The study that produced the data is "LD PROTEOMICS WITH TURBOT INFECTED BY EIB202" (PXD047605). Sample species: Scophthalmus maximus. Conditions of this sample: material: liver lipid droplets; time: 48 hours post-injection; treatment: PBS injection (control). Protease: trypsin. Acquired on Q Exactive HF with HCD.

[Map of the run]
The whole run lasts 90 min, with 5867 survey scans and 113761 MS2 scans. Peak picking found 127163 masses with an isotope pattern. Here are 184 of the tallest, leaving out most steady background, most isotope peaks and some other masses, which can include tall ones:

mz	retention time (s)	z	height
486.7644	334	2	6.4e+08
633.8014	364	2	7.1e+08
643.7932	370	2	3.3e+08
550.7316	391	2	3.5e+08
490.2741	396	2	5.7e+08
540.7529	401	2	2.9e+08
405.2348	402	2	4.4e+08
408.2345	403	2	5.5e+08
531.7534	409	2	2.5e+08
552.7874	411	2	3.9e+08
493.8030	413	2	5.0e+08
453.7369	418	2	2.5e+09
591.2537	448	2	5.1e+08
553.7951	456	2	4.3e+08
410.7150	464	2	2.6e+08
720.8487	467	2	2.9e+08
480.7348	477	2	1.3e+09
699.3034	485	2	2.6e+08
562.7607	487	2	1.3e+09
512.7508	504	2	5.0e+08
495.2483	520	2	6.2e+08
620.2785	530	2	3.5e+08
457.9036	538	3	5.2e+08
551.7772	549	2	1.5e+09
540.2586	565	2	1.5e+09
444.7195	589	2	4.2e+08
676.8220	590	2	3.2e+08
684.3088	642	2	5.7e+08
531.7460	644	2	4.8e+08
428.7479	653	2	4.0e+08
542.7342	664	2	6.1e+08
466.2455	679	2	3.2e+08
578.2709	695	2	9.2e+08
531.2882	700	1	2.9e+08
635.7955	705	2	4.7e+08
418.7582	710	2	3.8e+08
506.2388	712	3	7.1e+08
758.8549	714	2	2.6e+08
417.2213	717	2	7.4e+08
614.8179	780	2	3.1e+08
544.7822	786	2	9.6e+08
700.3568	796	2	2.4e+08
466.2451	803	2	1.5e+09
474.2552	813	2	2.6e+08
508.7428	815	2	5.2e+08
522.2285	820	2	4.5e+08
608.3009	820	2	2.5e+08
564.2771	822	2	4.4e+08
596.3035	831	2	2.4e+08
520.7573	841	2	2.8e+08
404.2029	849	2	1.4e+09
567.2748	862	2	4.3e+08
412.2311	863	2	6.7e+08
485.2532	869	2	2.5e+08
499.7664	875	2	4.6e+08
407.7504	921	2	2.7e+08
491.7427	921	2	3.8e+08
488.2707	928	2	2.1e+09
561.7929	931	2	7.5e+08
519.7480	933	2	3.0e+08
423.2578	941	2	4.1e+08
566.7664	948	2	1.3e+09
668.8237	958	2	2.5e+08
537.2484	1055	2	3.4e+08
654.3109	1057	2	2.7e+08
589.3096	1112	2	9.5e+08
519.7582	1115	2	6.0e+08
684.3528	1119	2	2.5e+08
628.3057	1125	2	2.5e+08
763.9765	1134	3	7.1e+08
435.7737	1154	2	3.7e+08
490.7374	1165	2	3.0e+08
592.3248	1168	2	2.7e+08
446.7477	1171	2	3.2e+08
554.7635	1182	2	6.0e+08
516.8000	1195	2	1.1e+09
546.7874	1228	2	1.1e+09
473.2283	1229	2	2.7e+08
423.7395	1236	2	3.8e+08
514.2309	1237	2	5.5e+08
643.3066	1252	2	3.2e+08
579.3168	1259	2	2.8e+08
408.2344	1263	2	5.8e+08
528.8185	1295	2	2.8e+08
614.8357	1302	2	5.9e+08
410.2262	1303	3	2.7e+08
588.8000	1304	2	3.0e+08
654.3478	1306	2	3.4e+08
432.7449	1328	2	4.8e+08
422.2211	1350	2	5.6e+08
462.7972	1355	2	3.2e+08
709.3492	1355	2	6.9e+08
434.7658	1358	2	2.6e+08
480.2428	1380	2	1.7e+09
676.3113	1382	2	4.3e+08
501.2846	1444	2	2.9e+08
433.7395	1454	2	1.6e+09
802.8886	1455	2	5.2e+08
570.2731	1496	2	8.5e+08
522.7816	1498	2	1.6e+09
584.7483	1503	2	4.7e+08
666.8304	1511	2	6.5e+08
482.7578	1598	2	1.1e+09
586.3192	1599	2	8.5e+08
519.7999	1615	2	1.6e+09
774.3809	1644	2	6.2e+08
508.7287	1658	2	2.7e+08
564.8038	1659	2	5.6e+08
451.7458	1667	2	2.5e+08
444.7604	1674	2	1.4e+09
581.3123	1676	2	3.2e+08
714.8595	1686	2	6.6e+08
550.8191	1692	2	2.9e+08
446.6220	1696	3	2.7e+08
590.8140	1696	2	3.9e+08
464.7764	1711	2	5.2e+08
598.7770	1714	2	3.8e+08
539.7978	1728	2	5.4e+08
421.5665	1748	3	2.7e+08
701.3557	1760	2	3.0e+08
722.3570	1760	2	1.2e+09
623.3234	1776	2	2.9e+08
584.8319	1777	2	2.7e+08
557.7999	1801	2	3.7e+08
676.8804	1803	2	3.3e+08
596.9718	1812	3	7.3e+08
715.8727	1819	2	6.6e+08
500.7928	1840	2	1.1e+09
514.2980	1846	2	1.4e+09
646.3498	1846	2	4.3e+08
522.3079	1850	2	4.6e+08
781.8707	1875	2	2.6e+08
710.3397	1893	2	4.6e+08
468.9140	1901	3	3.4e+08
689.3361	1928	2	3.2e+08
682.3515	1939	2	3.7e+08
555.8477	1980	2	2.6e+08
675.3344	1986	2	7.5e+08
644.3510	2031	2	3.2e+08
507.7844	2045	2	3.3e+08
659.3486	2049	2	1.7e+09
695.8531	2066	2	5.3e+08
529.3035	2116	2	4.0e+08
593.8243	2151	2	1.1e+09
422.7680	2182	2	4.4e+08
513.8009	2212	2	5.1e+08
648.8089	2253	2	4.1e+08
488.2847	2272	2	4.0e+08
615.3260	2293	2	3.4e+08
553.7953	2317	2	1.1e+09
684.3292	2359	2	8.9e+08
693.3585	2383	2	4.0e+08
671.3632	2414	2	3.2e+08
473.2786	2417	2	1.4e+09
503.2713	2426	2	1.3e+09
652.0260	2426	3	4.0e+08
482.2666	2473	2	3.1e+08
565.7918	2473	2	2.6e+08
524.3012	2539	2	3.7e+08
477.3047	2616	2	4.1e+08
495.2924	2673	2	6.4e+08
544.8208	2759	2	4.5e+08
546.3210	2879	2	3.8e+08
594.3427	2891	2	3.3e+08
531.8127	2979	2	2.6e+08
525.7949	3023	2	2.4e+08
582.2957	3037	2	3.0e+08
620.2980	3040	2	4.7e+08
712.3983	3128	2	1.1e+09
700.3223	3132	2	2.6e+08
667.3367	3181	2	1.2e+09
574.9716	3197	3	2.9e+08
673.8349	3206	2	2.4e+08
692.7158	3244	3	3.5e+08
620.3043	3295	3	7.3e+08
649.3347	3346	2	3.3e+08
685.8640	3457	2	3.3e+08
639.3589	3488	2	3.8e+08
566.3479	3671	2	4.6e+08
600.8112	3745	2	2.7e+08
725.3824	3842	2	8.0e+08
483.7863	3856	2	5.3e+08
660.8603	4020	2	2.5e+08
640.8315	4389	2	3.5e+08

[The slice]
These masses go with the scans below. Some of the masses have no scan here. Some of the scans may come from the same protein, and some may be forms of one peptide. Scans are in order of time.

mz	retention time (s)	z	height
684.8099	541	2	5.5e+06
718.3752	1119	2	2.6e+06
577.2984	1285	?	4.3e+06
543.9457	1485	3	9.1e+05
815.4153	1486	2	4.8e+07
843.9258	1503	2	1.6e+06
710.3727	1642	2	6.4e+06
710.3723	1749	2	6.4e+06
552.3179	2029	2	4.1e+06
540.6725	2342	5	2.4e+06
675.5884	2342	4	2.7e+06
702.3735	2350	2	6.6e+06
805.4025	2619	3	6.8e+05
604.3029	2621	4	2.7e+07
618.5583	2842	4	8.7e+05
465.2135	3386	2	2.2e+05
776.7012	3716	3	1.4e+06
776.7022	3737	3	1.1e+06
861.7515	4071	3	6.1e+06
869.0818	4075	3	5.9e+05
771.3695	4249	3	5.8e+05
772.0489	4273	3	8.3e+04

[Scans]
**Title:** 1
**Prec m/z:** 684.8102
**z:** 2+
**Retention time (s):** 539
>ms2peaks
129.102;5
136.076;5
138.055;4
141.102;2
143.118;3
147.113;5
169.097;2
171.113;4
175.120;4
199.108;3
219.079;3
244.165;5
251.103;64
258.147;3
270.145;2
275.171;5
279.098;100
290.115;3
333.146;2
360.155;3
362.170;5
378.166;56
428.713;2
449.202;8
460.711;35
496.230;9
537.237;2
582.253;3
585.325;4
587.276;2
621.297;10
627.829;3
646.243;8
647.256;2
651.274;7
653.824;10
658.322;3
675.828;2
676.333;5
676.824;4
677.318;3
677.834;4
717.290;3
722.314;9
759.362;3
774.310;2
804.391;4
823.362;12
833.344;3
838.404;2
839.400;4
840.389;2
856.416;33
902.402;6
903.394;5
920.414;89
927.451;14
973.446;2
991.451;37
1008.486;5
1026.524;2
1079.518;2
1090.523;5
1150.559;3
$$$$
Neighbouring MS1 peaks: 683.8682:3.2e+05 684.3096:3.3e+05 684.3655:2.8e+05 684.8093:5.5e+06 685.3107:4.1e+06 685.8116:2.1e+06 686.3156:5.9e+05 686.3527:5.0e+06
Best hit: DYVAPTANM[Oxidation]DQK (0.99)
Ions assigned: b2 at 279.098 | y8 at 920.414 | a2 at 251.103 | b3 at 378.166 | y9 at 991.451 | y8++ at 460.711 | y8-CH4SO at 856.416 | y9-CH4SO at 927.451 | y7 at 823.362 | y9++ at 496.230 | y6 at 722.314 | b4 at 449.202 | y5 at 651.274 | y8-H2O at 902.402 | y1-H2O at 129.102 | y10 at 1090.523 | y8-NH3 at 903.394 | y2 at 275.171 | Imm-Y at 136.076 | y1 at 147.113 | int. VA at 171.113 | int. VA-CO at 143.118 | y2-NH3 at 258.147 | b3-H2O at 360.155 | int. PT at 199.108 | y7-CH4SO at 759.362 | y10-CH4SO at 1026.524 | y8-CH4SO++ at 428.713 | int. AP-CO at 141.102 | y5-CH4SO at 587.276 | int. AP at 169.097 | y4 at 537.237 | y9-H2O at 973.446 | int. APT at 270.145
Another precursor seems to contribute: AM[Oxidation]AAGFGTNANATR/2 at m/z 684.82, with y1 at 175.120 | b2 at 219.079 | b3 at 290.115 | y8 at 804.391 | y10 at 1008.486 | y11 at 1079.518 | y12 at 1150.559

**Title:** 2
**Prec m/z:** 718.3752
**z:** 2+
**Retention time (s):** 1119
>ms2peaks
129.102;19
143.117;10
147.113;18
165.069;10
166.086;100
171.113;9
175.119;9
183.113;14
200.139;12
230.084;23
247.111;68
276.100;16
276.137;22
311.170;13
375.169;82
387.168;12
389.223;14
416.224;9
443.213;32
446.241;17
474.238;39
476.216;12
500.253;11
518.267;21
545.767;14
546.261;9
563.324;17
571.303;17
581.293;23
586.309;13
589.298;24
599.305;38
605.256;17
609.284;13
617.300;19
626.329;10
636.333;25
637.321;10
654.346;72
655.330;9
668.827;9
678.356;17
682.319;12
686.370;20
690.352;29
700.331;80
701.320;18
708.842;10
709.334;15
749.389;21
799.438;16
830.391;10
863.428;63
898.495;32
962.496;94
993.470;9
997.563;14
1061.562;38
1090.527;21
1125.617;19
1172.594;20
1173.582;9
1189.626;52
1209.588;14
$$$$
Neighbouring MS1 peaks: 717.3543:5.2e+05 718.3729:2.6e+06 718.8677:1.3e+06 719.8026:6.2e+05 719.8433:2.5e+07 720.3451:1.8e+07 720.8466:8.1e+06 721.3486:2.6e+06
Best hit: VM[Oxidation]QVVNADAM[Oxidation]VVK (0.90)
Ions assigned: y9 at 962.496 | b3 at 375.169 | b2 at 247.111 | y8 at 863.428 | y11 at 1189.626 | b4 at 474.238 | y10 at 1061.562 | y9-CH4SO at 898.495 | y7 at 749.389 | prec-CH4SO++ at 686.370 | y11-NH3 at 1172.594 | y1-H2O at 129.102 | y11-CH4SO at 1125.617 | y1 at 147.113 | y5 at 563.324 | a4 at 446.241 | b2-CH4SO at 183.113 | y10-CH4SO at 997.563 | y11-H2O++ at 586.309 | b3-CH4SO at 311.170 | y12++ at 668.827

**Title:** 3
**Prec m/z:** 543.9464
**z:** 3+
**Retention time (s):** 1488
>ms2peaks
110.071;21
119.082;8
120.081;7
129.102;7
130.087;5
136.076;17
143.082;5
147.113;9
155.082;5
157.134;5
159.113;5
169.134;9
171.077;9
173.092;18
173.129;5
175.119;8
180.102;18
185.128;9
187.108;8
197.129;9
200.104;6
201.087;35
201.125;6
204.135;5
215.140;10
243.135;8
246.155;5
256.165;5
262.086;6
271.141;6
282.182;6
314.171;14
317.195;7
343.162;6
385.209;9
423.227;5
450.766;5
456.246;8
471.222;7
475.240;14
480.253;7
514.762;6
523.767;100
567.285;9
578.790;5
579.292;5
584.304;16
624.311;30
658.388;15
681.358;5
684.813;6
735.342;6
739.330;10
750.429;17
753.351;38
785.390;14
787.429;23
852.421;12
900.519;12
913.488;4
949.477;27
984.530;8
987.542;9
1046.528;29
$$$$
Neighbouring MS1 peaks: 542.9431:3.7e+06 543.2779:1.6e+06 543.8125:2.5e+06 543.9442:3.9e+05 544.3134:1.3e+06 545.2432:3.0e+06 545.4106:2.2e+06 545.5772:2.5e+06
Best hit: AEIAAQPPVEGSYAAR (0.99)
Ions assigned: y10++ at 523.767 | y7 at 753.351 | b2 at 201.087 | y6 at 624.311 | y10 at 1046.528 | y9 at 949.477 | a2 at 173.092 | Imm-Y at 136.076 | b6 at 584.304 | y9++ at 475.240 | b3 at 314.171 | y8 at 852.421 | int. EI-CO at 215.140 | int. PV-CO at 169.134 | int. PV at 197.129 | int. IA at 185.128 | y5 at 567.285 | b4 at 385.209 | b5 at 456.246 | int. EI at 243.135 | y1 at 175.119 | y4 at 480.253 | y3 at 317.195 | y10-H2O++ at 514.762 | y7-H2O at 735.342 | int. AAQ at 271.141 | int. AQ at 200.104 | y11-H2O++ M+1 at 579.292 | b7 at 681.358 | int. AA at 143.082 | y2 at 246.155 | int. IA-CO at 157.134 | int. IAA at 256.165 | y11-H2O++ at 578.790 | int. PPVE at 423.227
Another precursor seems to contribute: VSIEGNIAVGK/2 at m/z 543.81, with y1 at 147.113 | b2 at 187.108 | y2 at 204.135 | y7 at 658.388 | y8 at 787.429 | y9 at 900.519 | y10 at 987.542

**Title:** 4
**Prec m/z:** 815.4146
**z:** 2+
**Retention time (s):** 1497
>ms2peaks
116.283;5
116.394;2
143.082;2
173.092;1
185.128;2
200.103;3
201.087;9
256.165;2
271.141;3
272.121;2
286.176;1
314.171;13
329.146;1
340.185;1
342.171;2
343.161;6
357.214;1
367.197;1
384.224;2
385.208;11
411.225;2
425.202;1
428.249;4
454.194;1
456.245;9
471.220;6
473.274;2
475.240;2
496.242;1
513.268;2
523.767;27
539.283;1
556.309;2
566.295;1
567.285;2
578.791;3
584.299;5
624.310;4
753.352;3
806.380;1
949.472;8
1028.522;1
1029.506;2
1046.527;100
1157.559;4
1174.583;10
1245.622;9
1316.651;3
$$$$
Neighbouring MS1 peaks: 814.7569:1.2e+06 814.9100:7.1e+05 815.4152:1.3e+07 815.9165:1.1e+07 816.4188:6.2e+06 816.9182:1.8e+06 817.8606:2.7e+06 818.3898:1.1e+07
Same neutral mass as scan 3, in a different charge state and at about the same time. The peaks in common include scan 3's b6, y5, y6, y7, y9, y9++, y10 and y10++.
Best hit: AEIAAQPPVEGSYAAR (0.99)
Ions assigned: y10 at 1046.527 | y10++ at 523.767 | b3 at 314.171 | b4 at 385.208 | y11 at 1174.583 | y12 at 1245.622 | b5 at 456.245 | b2 at 201.087 | y9 at 949.472 | b6 at 584.299 | y11-NH3 at 1157.559 | y6 at 624.310 | a5 at 428.249 | int. AAQ at 271.141 | y13 at 1316.651 | y11-H2O++ at 578.791 | int. AQ at 200.103 | y7 at 753.352 | int. IAAQ at 384.224 | int. AA at 143.082 | int. IA at 185.128 | int. IAA at 256.165 | y5 at 567.285 | y10-NH3 at 1029.506 | y9++ at 475.240 | a6 at 556.309 | a4 at 357.214 | b6-H2O at 566.295 | a3 at 286.176 | b4-H2O at 367.197 | y10-H2O at 1028.522 | a2 at 173.092

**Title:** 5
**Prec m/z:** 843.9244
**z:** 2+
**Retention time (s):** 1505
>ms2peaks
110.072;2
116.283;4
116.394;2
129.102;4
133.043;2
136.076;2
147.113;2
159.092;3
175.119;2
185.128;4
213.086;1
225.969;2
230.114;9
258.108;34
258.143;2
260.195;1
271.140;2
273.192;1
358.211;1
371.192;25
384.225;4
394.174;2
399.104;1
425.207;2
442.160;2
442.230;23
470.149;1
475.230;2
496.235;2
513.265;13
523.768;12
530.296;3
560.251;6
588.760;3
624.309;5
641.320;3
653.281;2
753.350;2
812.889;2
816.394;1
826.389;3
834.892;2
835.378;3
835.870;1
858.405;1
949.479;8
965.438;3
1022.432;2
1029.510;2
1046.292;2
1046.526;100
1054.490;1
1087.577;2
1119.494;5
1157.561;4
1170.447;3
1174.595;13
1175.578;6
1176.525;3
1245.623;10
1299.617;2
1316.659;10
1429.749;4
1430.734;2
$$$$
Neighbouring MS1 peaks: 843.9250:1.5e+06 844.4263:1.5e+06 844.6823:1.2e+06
Relative to scan 3, the neutral mass is about 57.02 Da heavier. Shared peaks include scan 3's y1, y6, y7, y9, y10 and y10++. Shifted by that mass: scan 3's b2 to 258.108, b3 to 371.192, b4 to 442.230, b5 to 513.265, b6 to 641.320.
Best hit: [Carbamidomethyl]-AEIAAQPPVEGSYAAR (0.70); alternatively other (0.30)
Ions assigned: y10 at 1046.526 | b2 at 258.108 | b3 at 371.192 | b4 at 442.230 | y11 at 1174.595 | b5 at 513.265 | y10++ at 523.768 | y13 at 1316.659 | y12 at 1245.623 | a2 at 230.114 | y9 at 949.479 | y6 at 624.309 | int. IA at 185.128 | y11-NH3 at 1157.561 | int. IAAQ at 384.225 | y14 at 1429.749 | b6 at 641.320 | y1 at 175.119 | y10-NH3 at 1029.510 | y7 at 753.350 | int. AAQ at 271.140 | Imm-Y at 136.076 | y13-NH3 at 1299.617

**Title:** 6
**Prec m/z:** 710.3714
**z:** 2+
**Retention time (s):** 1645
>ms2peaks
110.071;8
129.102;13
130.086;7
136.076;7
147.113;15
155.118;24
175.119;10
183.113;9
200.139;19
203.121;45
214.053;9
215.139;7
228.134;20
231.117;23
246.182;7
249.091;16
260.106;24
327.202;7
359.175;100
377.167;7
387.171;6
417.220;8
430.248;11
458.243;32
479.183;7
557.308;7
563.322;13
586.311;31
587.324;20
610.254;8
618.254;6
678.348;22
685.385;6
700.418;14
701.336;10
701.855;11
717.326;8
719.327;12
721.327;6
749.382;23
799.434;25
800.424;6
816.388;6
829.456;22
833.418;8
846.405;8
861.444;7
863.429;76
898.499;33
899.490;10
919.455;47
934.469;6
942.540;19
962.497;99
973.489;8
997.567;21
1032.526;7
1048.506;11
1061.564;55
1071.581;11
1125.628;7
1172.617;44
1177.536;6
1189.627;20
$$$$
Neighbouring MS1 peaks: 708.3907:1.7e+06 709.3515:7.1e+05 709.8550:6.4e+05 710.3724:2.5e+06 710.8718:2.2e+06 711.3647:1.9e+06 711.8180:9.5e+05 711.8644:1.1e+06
Against scan 2, the neutral mass is about 16.01 Da lighter. Shared peaks include that scan's y1, y5, y7, y8, y9, y10 and y11.
Best hit: VMQVVNADAM[Oxidation]VVK (0.99)
Ions assigned: b3 at 359.175 | y9 at 962.497 | y8 at 863.429 | y10 at 1061.564 | a2 at 203.121 | y9-CH4SO at 898.499 | b4 at 458.243 | y11-H2O++ at 586.311 | y8-CH4SO at 799.434 | int. MQ at 260.106 | b2 at 231.117 | y7 at 749.382 | y6 at 678.348 | y10-CH4SO at 997.567 | y11 at 1189.627 | int. QV at 228.134 | int. QV-CO at 200.139 | y1 at 147.113 | y1-H2O at 129.102 | y5 at 563.322 | prec-NH3++ at 701.855 | a4 at 430.248 | y8-NH3 at 846.405 | b5 at 557.308 | int. QVV at 327.202 | y2 at 246.182 | y11-CH4SO at 1125.628 | y1-NH3 at 130.086 | y7-CH4SO at 685.385

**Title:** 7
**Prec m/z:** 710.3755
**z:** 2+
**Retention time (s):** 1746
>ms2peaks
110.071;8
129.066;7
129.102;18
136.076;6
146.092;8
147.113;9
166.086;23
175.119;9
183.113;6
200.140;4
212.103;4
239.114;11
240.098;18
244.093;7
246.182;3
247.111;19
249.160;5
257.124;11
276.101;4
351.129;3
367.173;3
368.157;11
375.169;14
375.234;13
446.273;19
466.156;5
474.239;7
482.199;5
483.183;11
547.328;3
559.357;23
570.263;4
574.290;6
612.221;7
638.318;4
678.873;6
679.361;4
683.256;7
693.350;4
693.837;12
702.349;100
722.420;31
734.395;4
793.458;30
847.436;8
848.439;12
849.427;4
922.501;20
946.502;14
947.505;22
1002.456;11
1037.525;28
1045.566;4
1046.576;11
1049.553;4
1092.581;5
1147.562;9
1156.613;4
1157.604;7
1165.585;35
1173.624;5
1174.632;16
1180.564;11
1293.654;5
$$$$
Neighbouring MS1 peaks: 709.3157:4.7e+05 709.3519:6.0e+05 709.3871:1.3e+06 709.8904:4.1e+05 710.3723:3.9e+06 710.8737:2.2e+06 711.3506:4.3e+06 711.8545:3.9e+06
Against scan 2, this peptide measures about 16.00 Da lighter. Recurring here: that scan's b2, b3, b4 and y1. Moved by the same mass: scan 2's y5 to 547.328, y8 to 847.436, y9 to 946.502, y10 to 1045.566, y11 to 1173.624.
Best hit: VM[Oxidation]QVVNADAMVVK (0.90)
Ions assigned: b2 at 247.111 | y1-H2O at 129.102 | y9 at 946.502 | b3 at 375.169 | y1 at 147.113 | y8 at 847.436 | b4 at 474.239 | b2-CH4SO at 183.113 | y11 at 1173.624 | y11-NH3 at 1156.613 | y10 at 1045.566 | y2 at 246.182 | y5 at 547.328

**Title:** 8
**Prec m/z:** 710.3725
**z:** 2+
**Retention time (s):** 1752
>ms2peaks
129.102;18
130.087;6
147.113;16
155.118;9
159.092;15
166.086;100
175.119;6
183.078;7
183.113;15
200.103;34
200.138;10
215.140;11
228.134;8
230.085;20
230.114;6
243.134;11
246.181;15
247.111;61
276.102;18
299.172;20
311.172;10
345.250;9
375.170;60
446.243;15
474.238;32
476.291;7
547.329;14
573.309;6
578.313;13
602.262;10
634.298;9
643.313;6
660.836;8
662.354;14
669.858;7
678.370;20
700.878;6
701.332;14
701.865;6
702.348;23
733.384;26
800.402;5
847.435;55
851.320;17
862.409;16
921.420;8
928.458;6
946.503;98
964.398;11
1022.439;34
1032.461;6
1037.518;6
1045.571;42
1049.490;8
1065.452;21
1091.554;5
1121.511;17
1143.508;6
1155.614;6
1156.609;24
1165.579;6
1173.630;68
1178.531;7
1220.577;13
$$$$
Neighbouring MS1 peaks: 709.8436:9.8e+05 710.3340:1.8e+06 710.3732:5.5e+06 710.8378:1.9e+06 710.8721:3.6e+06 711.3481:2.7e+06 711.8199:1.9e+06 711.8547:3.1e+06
Same precursor as scan 7 and at about the same time. Recurring here: scan 7's b4, y1, y2, y5, y8, y9, y10 and y11.
Best hit: VM[Oxidation]QVVNADAMVVK (0.99)
Ions assigned: y9 at 946.503 | y11 at 1173.630 | b2 at 247.111 | b3 at 375.170 | y8 at 847.435 | y10 at 1045.571 | b4 at 474.238 | y7 at 733.384 | y11-NH3 at 1156.609 | prec-CH4SO++ at 678.370 | int. M[Oxidation]Q at 276.102 | y1-H2O at 129.102 | y1 at 147.113 | b2-CH4SO at 183.113 | a4 at 446.243 | y2 at 246.181 | y5 at 547.329 | y6 at 662.354 | y11-H2O++ at 578.313 | b3-CH4SO at 311.172 | int. QV-CO at 200.138 | y3 at 345.250 | y12++ at 660.836 | int. QV at 228.134 | y4 at 476.291 | y11-H2O at 1155.614 | y1-NH3 at 130.087 | b5 at 573.309

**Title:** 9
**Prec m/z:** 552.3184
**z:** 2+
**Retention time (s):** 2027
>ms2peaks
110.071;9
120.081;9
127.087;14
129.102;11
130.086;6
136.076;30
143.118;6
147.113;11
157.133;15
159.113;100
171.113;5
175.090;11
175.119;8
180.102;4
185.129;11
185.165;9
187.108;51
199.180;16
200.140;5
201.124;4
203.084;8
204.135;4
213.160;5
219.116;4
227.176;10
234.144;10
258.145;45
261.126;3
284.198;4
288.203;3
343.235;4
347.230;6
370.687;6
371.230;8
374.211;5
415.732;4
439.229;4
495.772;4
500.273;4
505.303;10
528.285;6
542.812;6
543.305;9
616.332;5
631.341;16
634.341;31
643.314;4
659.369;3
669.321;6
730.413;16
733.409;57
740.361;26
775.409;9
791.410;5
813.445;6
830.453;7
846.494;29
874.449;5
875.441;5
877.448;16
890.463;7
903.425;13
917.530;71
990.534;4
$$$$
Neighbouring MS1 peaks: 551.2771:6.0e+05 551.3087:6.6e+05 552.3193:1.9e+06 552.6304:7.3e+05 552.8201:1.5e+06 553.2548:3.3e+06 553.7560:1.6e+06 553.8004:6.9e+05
Best hit: SVALVESALSK (0.99)
Ions assigned: a2 at 159.113 | y9 at 917.530 | y7 at 733.409 | b2 at 187.108 | b3 at 258.145 | y6 at 634.341 | y8 at 846.494 | int. AL-CO at 157.133 | y1 at 147.113 | int. AL at 185.129 | y1-H2O at 129.102 | y2 at 234.144 | y5 at 505.303 | int. LV-CO at 185.165 | b4 at 371.230 | y1-NH3 at 130.086 | int. VA-CO at 143.118 | y3 at 347.230 | int. VA at 171.113 | y6-H2O at 616.332 | int. LV at 213.160 | int. VAL at 284.198 | a4 at 343.235 | int. LS at 201.124

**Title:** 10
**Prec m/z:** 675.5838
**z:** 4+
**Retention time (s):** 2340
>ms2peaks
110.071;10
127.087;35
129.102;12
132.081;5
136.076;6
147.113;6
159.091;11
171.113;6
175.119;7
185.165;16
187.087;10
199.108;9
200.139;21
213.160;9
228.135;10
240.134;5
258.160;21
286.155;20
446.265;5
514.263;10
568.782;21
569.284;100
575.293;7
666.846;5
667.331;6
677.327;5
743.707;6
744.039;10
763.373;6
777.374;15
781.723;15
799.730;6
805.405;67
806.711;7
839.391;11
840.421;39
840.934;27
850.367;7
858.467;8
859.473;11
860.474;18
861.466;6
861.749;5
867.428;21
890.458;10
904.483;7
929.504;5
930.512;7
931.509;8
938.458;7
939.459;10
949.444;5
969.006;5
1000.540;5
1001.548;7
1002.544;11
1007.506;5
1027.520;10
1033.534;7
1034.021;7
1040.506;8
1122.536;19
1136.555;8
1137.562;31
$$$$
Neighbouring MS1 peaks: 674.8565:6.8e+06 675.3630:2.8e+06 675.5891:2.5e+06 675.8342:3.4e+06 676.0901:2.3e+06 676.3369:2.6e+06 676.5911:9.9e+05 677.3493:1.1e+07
Best hit: VWANYEEKPVEEVVHLSEEKER (0.90)
Ions assigned: y20+++ at 805.405 | y21+++ at 867.428 | a2 at 258.160 | b2 at 286.155 | y19+++ at 781.723 | y6 at 777.374 | Imm-W at 159.091 | y7 at 890.458 | y18+++ M+1 at 744.039 | y8++ at 514.263 | y8 at 1027.520 | Imm-H at 110.071 | y17++ at 1033.534 | y1 at 175.119 | y15++ at 904.483 | Imm-Y at 136.076 | y18+++ at 743.707 | y16++ at 969.006

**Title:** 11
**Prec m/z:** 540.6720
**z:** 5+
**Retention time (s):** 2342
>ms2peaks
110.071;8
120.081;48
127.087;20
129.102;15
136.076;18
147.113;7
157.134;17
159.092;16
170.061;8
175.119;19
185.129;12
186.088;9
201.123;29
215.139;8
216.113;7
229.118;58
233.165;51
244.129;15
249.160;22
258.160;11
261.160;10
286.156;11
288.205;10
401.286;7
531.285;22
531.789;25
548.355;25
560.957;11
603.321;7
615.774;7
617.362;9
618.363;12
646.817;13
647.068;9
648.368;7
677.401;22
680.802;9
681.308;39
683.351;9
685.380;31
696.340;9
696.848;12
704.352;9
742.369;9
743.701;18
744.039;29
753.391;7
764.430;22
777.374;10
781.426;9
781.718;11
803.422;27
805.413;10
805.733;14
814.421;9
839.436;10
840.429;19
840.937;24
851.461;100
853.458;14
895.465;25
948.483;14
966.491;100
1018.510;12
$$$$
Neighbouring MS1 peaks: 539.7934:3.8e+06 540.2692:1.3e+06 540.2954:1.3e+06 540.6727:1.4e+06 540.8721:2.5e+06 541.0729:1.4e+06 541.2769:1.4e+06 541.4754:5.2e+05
The same neutral mass as scan 10, in a different charge state and at about the same time. The peaks in common include scan 10's b2, y1, y6, y18+++, y19+++ and y20+++.
Best hit: VWANYEEKPVEEVVHLSEEKER (0.90)
Ions assigned: y18+++ M+1 at 744.039 | y15-H2O++ at 895.465 | y14++ M+1 at 840.937 | y14++ at 840.429 | y1 at 175.119 | Imm-Y at 136.076 | y18+++ at 743.701 | Imm-W at 159.092 | a2 at 258.160 | y19+++ at 781.718 | b2 at 286.156 | y20+++ at 805.413 | y6 at 777.374 | y12++ at 742.369 | Imm-H at 110.071 | y15+++ at 603.321

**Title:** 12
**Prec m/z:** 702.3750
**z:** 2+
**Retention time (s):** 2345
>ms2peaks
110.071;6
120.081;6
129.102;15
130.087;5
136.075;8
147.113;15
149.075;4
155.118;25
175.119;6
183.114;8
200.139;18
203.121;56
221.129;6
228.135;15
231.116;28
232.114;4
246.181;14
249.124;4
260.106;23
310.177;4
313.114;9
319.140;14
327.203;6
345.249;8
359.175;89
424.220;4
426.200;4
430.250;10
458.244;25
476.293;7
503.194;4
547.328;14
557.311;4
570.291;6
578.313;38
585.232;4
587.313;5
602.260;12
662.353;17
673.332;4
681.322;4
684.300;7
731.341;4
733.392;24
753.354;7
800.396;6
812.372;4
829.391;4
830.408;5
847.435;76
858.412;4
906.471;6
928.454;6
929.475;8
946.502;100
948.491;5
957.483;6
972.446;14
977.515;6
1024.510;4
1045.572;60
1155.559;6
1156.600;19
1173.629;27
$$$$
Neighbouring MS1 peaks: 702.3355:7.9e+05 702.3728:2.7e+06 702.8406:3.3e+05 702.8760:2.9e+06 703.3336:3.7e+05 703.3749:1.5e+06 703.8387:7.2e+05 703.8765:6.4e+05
Against scan 6, the neutral mass is about 15.99 Da lighter. Recurring here: scan 6's b2, b3, b4, b5, y1 and y2. Moved by the same mass: that scan's y5 to 547.328, y6 to 662.353, y7 to 733.392, y8 to 847.435, y9 to 946.502.
Best hit: VMQVVNADAMVVK (0.99)
Ions assigned: y9 at 946.502 | b3 at 359.175 | y8 at 847.435 | y10 at 1045.572 | a2 at 203.121 | y11-H2O++ at 578.313 | b2 at 231.116 | y11 at 1173.629 | b4 at 458.244 | y7 at 733.392 | int. MQ at 260.106 | y11-NH3 at 1156.600 | int. QV-CO at 200.139 | y6 at 662.353 | y1 at 147.113 | int. QV at 228.135 | y1-H2O at 129.102 | y5 at 547.328 | y2 at 246.181 | a4 at 430.250 | y9-NH3 at 929.475 | y3 at 345.249 | y4 at 476.293 | b9 at 928.454 | int. QVV at 327.203 | y1-NH3 at 130.087 | y8-NH3 at 830.408 | y11++ at 587.313 | y8++ at 424.220 | int. MQ-CO at 232.114 | b5 at 557.311

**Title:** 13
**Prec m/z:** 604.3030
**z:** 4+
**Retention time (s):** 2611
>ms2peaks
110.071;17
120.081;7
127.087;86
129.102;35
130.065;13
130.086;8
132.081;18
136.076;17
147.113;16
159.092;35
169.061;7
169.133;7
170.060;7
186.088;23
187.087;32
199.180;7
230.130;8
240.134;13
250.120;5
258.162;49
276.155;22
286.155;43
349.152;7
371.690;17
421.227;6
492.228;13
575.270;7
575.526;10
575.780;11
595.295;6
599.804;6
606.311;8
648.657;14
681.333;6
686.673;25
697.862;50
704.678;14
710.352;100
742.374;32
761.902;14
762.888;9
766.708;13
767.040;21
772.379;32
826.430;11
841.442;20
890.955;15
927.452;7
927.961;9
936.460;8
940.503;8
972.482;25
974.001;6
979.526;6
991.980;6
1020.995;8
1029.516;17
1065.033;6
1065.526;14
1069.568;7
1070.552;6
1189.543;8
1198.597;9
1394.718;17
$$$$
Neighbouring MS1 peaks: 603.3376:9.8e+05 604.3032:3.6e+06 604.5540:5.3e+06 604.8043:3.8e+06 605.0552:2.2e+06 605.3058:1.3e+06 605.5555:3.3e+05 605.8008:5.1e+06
Against scan 10, the neutral mass is about 285.12 Da lighter. Shared peaks include that scan's b2. Moved by the same mass, divided by the ion's charge: that scan's y16++ to 826.430 (y14++ here), y17++ to 890.955 (y15++ here), y18+++ to 648.657 (y16+++ here), y19+++ to 686.673 (y17+++ here), y20+++ to 710.352 (y18+++ here).
Best hit: VWANYEEKPVEEVVHLSEEK (0.99)
Ions assigned: y18+++ at 710.352 | y12++ at 697.862 | a2 at 258.162 | b2 at 286.155 | Imm-W at 159.092 | y1-H2O at 129.102 | y6 at 742.374 | y19+++ at 772.379 | y16++ at 972.482 | y17+++ at 686.673 | int. AN at 186.088 | y2 at 276.155 | y7 at 841.442 | y12 at 1394.718 | Imm-Y at 136.076 | Imm-H at 110.071 | y6++ at 371.690 | y17++ at 1029.516 | y1 at 147.113 | y15++ at 890.955 | y13++ at 761.902 | y18++ M+1 at 1065.526 | y16+++ at 648.657 | y4 at 492.228 | y14++ at 826.430 | y10 at 1198.597 | y8 at 940.503 | y1-NH3 at 130.086 | y17-NH3++ at 1020.995 | int. ANY at 349.152 | y7++ at 421.227 | y18++ at 1065.033 | y10++ at 599.804

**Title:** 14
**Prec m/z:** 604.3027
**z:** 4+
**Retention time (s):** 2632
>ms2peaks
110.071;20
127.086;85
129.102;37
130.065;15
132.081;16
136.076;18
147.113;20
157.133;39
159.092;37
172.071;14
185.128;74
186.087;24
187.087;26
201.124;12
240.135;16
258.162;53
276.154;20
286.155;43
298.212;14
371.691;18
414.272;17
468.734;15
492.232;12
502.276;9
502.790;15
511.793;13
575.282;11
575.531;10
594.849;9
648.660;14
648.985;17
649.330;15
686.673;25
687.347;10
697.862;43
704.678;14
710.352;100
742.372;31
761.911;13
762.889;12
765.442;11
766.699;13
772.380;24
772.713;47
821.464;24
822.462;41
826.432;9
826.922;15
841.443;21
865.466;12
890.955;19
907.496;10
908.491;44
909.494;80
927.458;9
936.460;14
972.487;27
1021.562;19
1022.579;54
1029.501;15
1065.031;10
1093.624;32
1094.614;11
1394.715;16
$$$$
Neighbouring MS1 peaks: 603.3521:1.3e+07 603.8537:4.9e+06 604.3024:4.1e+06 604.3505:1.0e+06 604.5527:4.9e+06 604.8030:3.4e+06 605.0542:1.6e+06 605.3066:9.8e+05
Same precursor as scan 13 and at about the same time. Shared peaks include that scan's y15++, y16++, y16+++, y17++, y17+++, y18++, y18+++ and y19+++.
Best hit: VWANYEEKPVEEVVHLSEEK (0.99)
Ions assigned: y18+++ at 710.352 | a2 at 258.162 | y19+++ M+1 at 772.713 | y12++ at 697.862 | b2 at 286.155 | y1-H2O at 129.102 | Imm-W at 159.092 | y6 at 742.372 | y16++ at 972.487 | y17+++ at 686.673 | y19+++ at 772.380 | y7 at 841.443 | y2 at 276.154 | Imm-H at 110.071 | y1 at 147.113 | y15++ at 890.955 | Imm-Y at 136.076 | y6++ at 371.691 | y12 at 1394.715 | y11++ at 649.330 | y17++ at 1029.501 | y16+++ at 648.660 | y13++ at 761.911 | y4 at 492.232 | y18++ at 1065.031 | y14++ at 826.432

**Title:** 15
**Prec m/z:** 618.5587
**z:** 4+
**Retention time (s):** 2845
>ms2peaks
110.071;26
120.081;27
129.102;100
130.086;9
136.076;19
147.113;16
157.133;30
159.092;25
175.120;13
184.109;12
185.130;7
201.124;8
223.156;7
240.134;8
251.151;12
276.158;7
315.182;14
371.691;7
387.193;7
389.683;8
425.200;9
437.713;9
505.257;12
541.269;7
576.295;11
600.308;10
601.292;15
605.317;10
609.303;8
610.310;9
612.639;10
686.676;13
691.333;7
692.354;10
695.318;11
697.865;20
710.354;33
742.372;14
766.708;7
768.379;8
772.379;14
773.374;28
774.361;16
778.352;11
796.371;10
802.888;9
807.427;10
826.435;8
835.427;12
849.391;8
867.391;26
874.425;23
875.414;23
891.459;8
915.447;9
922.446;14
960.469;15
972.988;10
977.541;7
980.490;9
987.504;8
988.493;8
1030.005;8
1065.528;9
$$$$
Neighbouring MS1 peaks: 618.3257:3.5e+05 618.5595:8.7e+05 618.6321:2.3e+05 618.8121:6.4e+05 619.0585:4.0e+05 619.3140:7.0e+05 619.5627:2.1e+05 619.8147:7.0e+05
Compared with scan 13, the neutral mass is about 57.02 Da heavier. Shared peaks include scan 13's y2, y6, y6++, y12++, y14++, y17+++, y18+++ and y19+++.
Best hit: [Carbamidomethyl]-VWANYEEKPVEEVVHLSEEK (0.80); alternatively other (0.20)
Ions assigned: a1 at 129.102 | y18+++ at 710.354 | Imm-H at 110.071 | Imm-W at 159.092 | y12++ at 697.865 | Imm-Y at 136.076 | y1 at 147.113 | a2 at 315.182 | y19+++ at 772.379 | y6 at 742.372 | y17+++ at 686.676 | y5 at 605.317 | y1-NH3 at 130.086 | y14++ at 826.435 | y6++ at 371.691 | y3-H2O at 387.193 | y2 at 276.158

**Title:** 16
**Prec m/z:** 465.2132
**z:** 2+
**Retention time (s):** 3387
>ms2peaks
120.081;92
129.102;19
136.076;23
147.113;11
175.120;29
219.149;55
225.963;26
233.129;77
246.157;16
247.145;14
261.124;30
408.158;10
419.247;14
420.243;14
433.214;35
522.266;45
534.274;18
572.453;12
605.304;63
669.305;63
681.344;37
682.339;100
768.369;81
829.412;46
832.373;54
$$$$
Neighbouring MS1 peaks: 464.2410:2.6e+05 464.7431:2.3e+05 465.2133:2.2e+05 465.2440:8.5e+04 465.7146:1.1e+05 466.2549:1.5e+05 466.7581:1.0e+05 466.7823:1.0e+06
Best hit: PYM[Oxidation]FEAR (0.99)
Ions assigned: Imm-F at 120.081 | y6-CH4SO at 768.369 | a2 at 233.129 | y5 at 669.305 | y5-CH4SO at 605.304 | y6 at 832.373 | y4 at 522.266 | prec-CH4SO++ at 433.214 | b2 at 261.124 | y1 at 175.120 | Imm-Y at 136.076 | y2 at 246.157 | b3 at 408.158

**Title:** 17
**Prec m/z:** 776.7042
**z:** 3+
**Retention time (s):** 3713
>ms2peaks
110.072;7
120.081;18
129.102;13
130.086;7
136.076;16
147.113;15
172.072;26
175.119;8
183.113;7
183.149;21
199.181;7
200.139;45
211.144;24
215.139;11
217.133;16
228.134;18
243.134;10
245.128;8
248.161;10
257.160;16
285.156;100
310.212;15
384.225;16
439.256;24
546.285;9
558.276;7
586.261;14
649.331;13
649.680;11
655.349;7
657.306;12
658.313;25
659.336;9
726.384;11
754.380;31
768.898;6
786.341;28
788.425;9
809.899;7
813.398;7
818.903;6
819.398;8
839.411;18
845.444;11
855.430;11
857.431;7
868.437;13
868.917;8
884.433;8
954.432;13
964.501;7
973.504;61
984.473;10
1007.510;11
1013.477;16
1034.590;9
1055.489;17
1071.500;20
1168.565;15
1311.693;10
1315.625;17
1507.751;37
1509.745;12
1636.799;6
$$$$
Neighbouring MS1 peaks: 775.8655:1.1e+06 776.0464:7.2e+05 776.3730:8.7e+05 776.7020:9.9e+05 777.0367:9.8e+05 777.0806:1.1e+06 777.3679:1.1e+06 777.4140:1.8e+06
Best hit: NLPGGM[Oxidation]QVAEPFSEEAM[Oxidation]LFTK (0.98)
Ions assigned: a2 at 200.139 | y11++ at 658.313 | y9 at 1071.500 | Imm-F at 120.081 | b2 at 228.134 | y11 at 1315.625 | b10 at 1013.477 | y1 at 147.113 | b6 at 586.261 | y1-H2O at 129.102 | y7 at 855.430 | y9-CH4SO at 1007.510 | y6 at 726.384 | y8 at 984.473 | y2 at 248.161 | b9 at 884.433 | b8 at 813.398 | y5 at 655.349 | y1-NH3 at 130.086
Another precursor seems to contribute: NGLVPIVEPEILTDGNHDLQR/3 at m/z 777.08, with b2 at 172.072 | y1 at 175.119 | b3 at 285.156 | b4 at 384.225 | y7 at 839.411 | y9 at 1055.489 | y10 at 1168.565 | y13 at 1507.751 | y14 at 1636.799

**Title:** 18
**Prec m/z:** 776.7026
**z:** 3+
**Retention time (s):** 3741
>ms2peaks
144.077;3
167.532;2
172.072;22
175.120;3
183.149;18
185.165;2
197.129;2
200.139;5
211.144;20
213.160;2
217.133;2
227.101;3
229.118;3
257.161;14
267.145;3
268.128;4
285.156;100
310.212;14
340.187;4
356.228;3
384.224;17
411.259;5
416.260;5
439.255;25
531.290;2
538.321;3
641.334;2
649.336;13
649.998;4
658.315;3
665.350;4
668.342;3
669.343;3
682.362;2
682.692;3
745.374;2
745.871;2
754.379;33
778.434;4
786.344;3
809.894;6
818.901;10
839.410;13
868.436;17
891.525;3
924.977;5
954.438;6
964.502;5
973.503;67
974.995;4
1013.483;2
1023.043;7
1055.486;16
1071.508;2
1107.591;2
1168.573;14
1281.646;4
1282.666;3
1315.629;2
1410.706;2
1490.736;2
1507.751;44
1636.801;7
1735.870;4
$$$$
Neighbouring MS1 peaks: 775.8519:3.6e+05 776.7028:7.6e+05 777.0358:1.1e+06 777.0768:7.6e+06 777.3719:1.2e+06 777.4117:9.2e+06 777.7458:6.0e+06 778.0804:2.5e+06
The same precursor as scan 17 and at about the same time. Shared peaks include that scan's b10, y9, y11 and y11++.
Best hit: NLPGGM[Oxidation]QVAEPFSEEAM[Oxidation]LFTK (0.50); alternatively NLGPGM[Oxidation]QVAEPFSEEAM[Oxidation]LFTK (0.05); alternatively other (0.45)
The order of two neighbouring residues is in doubt.
Ions assigned, taking the likeliest candidate: a2 at 200.139 | y11++ at 658.315 | y9 at 1071.508 | b10 at 1013.483 | y11 at 1315.629
Another precursor seems to contribute: NGLVPIVEPEILTDGNHDLQR/3 at m/z 777.08, with b2 at 172.072 | y1 at 175.120 | b3 at 285.156 | b4 at 384.224 | y3 at 416.260 | y4 at 531.290 | y7 at 839.410 | y8 at 954.438 | y9 at 1055.486 | y10 at 1168.573 | y12 at 1410.706 | y13 at 1507.751 | y14 at 1636.801 | y15 at 1735.870

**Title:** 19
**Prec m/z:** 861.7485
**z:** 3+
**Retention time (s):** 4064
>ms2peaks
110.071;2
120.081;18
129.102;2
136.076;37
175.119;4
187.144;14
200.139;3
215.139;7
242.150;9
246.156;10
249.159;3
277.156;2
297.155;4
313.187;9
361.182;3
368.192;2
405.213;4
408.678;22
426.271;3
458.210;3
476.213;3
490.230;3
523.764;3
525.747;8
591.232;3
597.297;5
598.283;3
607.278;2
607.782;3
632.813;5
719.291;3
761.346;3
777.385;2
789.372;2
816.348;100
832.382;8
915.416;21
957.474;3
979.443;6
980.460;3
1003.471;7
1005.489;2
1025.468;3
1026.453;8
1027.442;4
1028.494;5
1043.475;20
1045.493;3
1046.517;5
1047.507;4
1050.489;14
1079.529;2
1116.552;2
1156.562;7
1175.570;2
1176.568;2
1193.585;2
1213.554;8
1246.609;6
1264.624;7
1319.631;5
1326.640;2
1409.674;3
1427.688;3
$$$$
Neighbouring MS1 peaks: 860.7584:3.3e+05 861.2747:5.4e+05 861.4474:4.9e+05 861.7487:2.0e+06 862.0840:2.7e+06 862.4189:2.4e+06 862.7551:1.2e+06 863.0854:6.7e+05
Best hit: TLPAQATEYAFAYIQVPQDDDAR (0.99)
Ions assigned: y7 at 816.348 | Imm-Y at 136.076 | y7++ at 408.678 | y8 at 915.416 | y9 at 1043.475 | Imm-F at 120.081 | a2 at 187.144 | y2 at 246.156 | int. IQ at 242.150 | y9-NH3 at 1026.453 | y10 at 1156.562 | b2 at 215.139 | b12 at 1264.624 | b12-H2O at 1246.609 | b10 at 1046.517 | y11 at 1319.631 | y1 at 175.119 | int. PAQ at 297.155 | int. YIQ at 405.213 | y4 at 476.213 | y6 at 719.291 | int. YI-CO at 249.159 | b13-H2O at 1409.674 | y9-H2O at 1025.468 | int. PAQATE at 598.283 | y5 at 591.232 | b9-H2O at 957.474 | y3 at 361.182 | y8++ at 458.210 | b13 at 1427.688 | int. YI at 277.156 | int. PAQA at 368.192 | b11-NH3 at 1176.568 | b11-H2O at 1175.570 | b11 at 1193.585

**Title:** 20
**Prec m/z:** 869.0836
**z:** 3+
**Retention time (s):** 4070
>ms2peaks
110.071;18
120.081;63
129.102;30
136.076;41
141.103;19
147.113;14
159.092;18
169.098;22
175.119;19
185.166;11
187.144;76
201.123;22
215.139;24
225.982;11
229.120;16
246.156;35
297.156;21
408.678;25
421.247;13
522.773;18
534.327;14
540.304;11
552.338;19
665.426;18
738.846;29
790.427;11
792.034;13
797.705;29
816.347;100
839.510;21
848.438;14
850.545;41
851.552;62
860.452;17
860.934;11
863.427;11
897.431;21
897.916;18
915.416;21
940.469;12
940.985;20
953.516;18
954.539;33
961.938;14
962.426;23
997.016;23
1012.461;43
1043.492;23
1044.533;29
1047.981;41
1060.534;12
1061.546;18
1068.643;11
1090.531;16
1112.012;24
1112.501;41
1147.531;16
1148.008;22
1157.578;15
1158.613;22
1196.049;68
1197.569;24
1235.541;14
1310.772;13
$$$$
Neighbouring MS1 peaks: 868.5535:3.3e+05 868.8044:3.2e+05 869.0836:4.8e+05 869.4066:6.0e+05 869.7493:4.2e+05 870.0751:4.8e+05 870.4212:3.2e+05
Against scan 19, this peptide measures about 22.01 Da heavier. Recurring here: scan 19's b2, y1, y2, y7, y7++, y8 and y9.
Best hit: TLPAQATEYAFAYIQVPQDDDAR with a sodium ion in place of a proton (+21.982 Da); the site is not settled (0.90)
Ions assigned: y7 at 816.347 | a2 at 187.144 | y21++ at 1196.049 | Imm-F at 120.081 | y17++ at 1012.461 | Imm-Y at 136.076 | y18++ at 1047.981 | y2 at 246.156 | y21+++ at 797.705 | y7++ at 408.678 | y19++ at 1112.012 | b11-H2O at 1197.569 | b2 at 215.139 | y9 at 1043.492 | int. PA at 169.098 | y8 at 915.416 | int. PAQ at 297.156 | y1 at 175.119 | int. PA-CO at 141.103 | y20++ at 1147.531 | y16++ at 961.938

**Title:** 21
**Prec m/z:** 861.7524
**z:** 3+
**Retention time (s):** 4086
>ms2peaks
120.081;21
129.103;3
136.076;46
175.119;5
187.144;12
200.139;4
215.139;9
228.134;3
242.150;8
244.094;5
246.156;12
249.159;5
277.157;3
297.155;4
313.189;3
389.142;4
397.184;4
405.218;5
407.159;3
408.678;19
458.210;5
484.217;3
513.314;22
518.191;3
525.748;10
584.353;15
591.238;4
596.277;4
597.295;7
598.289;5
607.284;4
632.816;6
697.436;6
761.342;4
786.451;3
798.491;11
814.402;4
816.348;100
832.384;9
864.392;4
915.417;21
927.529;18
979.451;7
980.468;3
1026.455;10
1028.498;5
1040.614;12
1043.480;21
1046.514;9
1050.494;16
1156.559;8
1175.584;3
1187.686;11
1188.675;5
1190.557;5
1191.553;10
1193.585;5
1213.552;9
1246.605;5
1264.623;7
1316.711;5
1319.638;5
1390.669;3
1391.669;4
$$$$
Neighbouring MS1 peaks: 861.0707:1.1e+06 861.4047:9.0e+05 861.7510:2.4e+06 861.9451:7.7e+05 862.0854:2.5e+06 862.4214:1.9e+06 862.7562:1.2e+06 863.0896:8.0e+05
Same precursor as scan 19 and at about the same time. Shared peaks include scan 19's y2, y5, y7, y7++, y8, y8++, y9 and y10.
Best hit: TLPAQATEYAFAYIQVPQDDDAR (0.99)
Ions assigned: y7 at 816.348 | Imm-Y at 136.076 | Imm-F at 120.081 | y8 at 915.417 | y9 at 1043.480 | y7++ at 408.678 | a2 at 187.144 | y2 at 246.156 | y9-NH3 at 1026.455 | b10 at 1046.514 | b2 at 215.139 | int. IQ at 242.150 | y10 at 1156.559 | b12 at 1264.623 | b11 at 1193.585 | b10-H2O at 1028.498 | y1 at 175.119 | b12-H2O at 1246.605 | int. QD at 244.094 | y8++ at 458.210 | int. YI-CO at 249.159 | int. PAQ at 297.155 | int. QV-CO at 200.139 | y5 at 591.238 | y12 M+1 at 1391.669 | int. QV at 228.134 | b11-H2O at 1175.584 | y12 at 1390.669 | int. YI at 277.157

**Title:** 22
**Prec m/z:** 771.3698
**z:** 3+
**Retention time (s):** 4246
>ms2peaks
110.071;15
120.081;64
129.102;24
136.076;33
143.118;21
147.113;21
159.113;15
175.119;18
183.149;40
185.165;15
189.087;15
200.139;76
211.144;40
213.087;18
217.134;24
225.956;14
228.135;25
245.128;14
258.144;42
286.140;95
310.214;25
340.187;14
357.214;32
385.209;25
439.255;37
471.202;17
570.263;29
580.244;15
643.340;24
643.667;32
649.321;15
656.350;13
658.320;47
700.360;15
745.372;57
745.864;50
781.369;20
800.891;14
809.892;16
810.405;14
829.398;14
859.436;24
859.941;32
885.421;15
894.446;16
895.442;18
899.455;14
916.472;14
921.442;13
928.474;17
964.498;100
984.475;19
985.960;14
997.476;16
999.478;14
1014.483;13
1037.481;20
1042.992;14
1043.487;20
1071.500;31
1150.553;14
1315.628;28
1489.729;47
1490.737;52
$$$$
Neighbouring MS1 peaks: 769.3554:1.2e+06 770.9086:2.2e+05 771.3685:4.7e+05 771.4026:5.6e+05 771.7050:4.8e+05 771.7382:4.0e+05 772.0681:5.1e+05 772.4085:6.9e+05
Compared with scan 17, this peptide measures about 16.00 Da lighter. The peaks in common include that scan's b2, y1, y8, y9, y11 and y11++. Moved by the same mass: that scan's b6 to 570.263, b10 to 997.476.
Best hit: NLPGGMQVAEPFSEEAM[Oxidation]LFTK (0.90)
Ions assigned: a2 at 200.139 | Imm-F at 120.081 | y11++ at 658.320 | y9 at 1071.500 | b6 at 570.263 | y11 at 1315.628 | b2 at 228.135 | y1-H2O at 129.102 | y1 at 147.113 | y19++ M+1 at 1043.487 | y8 at 984.475 | int. PGGMQ at 471.202 | b10 at 997.476 | y11-H2O++ at 649.321 | y19++ at 1042.992 | y18-NH3++ at 985.960

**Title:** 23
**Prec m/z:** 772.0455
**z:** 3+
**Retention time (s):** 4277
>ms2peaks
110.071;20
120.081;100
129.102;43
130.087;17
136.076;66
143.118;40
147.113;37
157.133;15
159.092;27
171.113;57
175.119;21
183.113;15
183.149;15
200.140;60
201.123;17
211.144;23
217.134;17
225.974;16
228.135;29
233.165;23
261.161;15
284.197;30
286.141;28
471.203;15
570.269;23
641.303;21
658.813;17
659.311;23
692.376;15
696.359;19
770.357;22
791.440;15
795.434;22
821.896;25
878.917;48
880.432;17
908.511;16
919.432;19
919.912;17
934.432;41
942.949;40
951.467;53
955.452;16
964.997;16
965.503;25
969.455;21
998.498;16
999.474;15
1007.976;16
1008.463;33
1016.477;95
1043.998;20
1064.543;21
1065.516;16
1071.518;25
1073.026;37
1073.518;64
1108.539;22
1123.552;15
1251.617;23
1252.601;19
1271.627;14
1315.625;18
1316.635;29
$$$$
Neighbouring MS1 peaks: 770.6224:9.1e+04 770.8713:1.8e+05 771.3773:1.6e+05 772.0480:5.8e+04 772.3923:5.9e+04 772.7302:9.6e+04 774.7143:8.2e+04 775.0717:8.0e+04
Best hit: NLPGGMQVAEPFSEEAM[Oxidation]LFTK as its M+2 isotope (0.65); alternatively other (0.35)
Ions assigned: Imm-F at 120.081 | a2 at 200.140 | y1-H2O at 129.102 | y1 at 147.113 | b2 at 228.135 | y11 M+1 at 1316.635 | b6 at 570.269 | y11 at 1315.625 | y1-NH3 at 130.087

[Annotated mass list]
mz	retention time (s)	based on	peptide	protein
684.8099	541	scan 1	DYVAPTANM[Oxidation]DQK	Staphylococcal nuclease domain-containing protein (A0A2U9B2D5)
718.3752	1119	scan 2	VM[Oxidation]QVVNADAM[Oxidation]VVK	Staphylococcal nuclease domain-containing protein (A0A2U9B2D5)
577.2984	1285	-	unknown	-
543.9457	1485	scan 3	AEIAAQPPVEGSYAAR	Staphylococcal nuclease domain-containing protein (A0A2U9B2D5)
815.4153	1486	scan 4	AEIAAQPPVEGSYAAR	Staphylococcal nuclease domain-containing protein (A0A2U9B2D5)
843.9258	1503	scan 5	[Carbamidomethyl]-AEIAAQPPVEGSYAAR (uncertain)	Staphylococcal nuclease domain-containing protein (A0A2U9B2D5), if the peptide is right
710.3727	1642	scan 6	VMQVVNADAM[Oxidation]VVK	Staphylococcal nuclease domain-containing protein (A0A2U9B2D5)
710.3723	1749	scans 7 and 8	VM[Oxidation]QVVNADAMVVK	Staphylococcal nuclease domain-containing protein (A0A2U9B2D5)
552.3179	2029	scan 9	SVALVESALSK	Staphylococcal nuclease domain-containing protein (A0A2U9B2D5)
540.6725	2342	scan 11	VWANYEEKPVEEVVHLSEEKER	Staphylococcal nuclease domain-containing protein (A0A2U9B2D5)
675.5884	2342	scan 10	VWANYEEKPVEEVVHLSEEKER	Staphylococcal nuclease domain-containing protein (A0A2U9B2D5)
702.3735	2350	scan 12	VMQVVNADAMVVK	Staphylococcal nuclease domain-containing protein (A0A2U9B2D5)
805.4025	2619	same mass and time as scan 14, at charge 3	VWANYEEKPVEEVVHLSEEK	Staphylococcal nuclease domain-containing protein (A0A2U9B2D5)
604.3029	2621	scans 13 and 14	VWANYEEKPVEEVVHLSEEK	Staphylococcal nuclease domain-containing protein (A0A2U9B2D5)
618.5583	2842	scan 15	[Carbamidomethyl]-VWANYEEKPVEEVVHLSEEK (uncertain)	Staphylococcal nuclease domain-containing protein (A0A2U9B2D5), if the peptide is right
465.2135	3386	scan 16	PYM[Oxidation]FEAR	Staphylococcal nuclease domain-containing protein (A0A2U9B2D5)
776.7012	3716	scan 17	NLPGGM[Oxidation]QVAEPFSEEAM[Oxidation]LFTK	Staphylococcal nuclease domain-containing protein (A0A2U9B2D5)
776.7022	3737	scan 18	NLPGGM[Oxidation]QVAEPFSEEAM[Oxidation]LFTK (uncertain)	Staphylococcal nuclease domain-containing protein (A0A2U9B2D5), if the peptide is right
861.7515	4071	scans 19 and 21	TLPAQATEYAFAYIQVPQDDDAR	Staphylococcal nuclease domain-containing protein (A0A2U9B2D5)
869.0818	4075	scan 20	TLPAQATEYAFAYIQVPQDDDAR + a sodium ion in place of a proton (+21.982 Da) (site open)	Staphylococcal nuclease domain-containing protein (A0A2U9B2D5)
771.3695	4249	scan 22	NLPGGMQVAEPFSEEAM[Oxidation]LFTK	Staphylococcal nuclease domain-containing protein (A0A2U9B2D5)
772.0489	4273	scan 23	NLPGGMQVAEPFSEEAM[Oxidation]LFTK as its M+2 isotope (uncertain)	Staphylococcal nuclease domain-containing protein (A0A2U9B2D5), if the peptide is right

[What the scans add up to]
- Scans 1, 2, 3, 4, 6, 7, 8, 9, 10, 11, 12, 13, 14, 16, 17, 19, 20, 21 and 22: 9 peptides of Staphylococcal nuclease domain-containing protein (SMAX5B_007822, A0A2U9B2D5). These scans cover residues 328-339, 347-359, 398-404, 567-587, 620-630, 658-679, 717-732 and 789-811 of its 911 residues. Scans 5, 15, 18 and 23 may belong here too.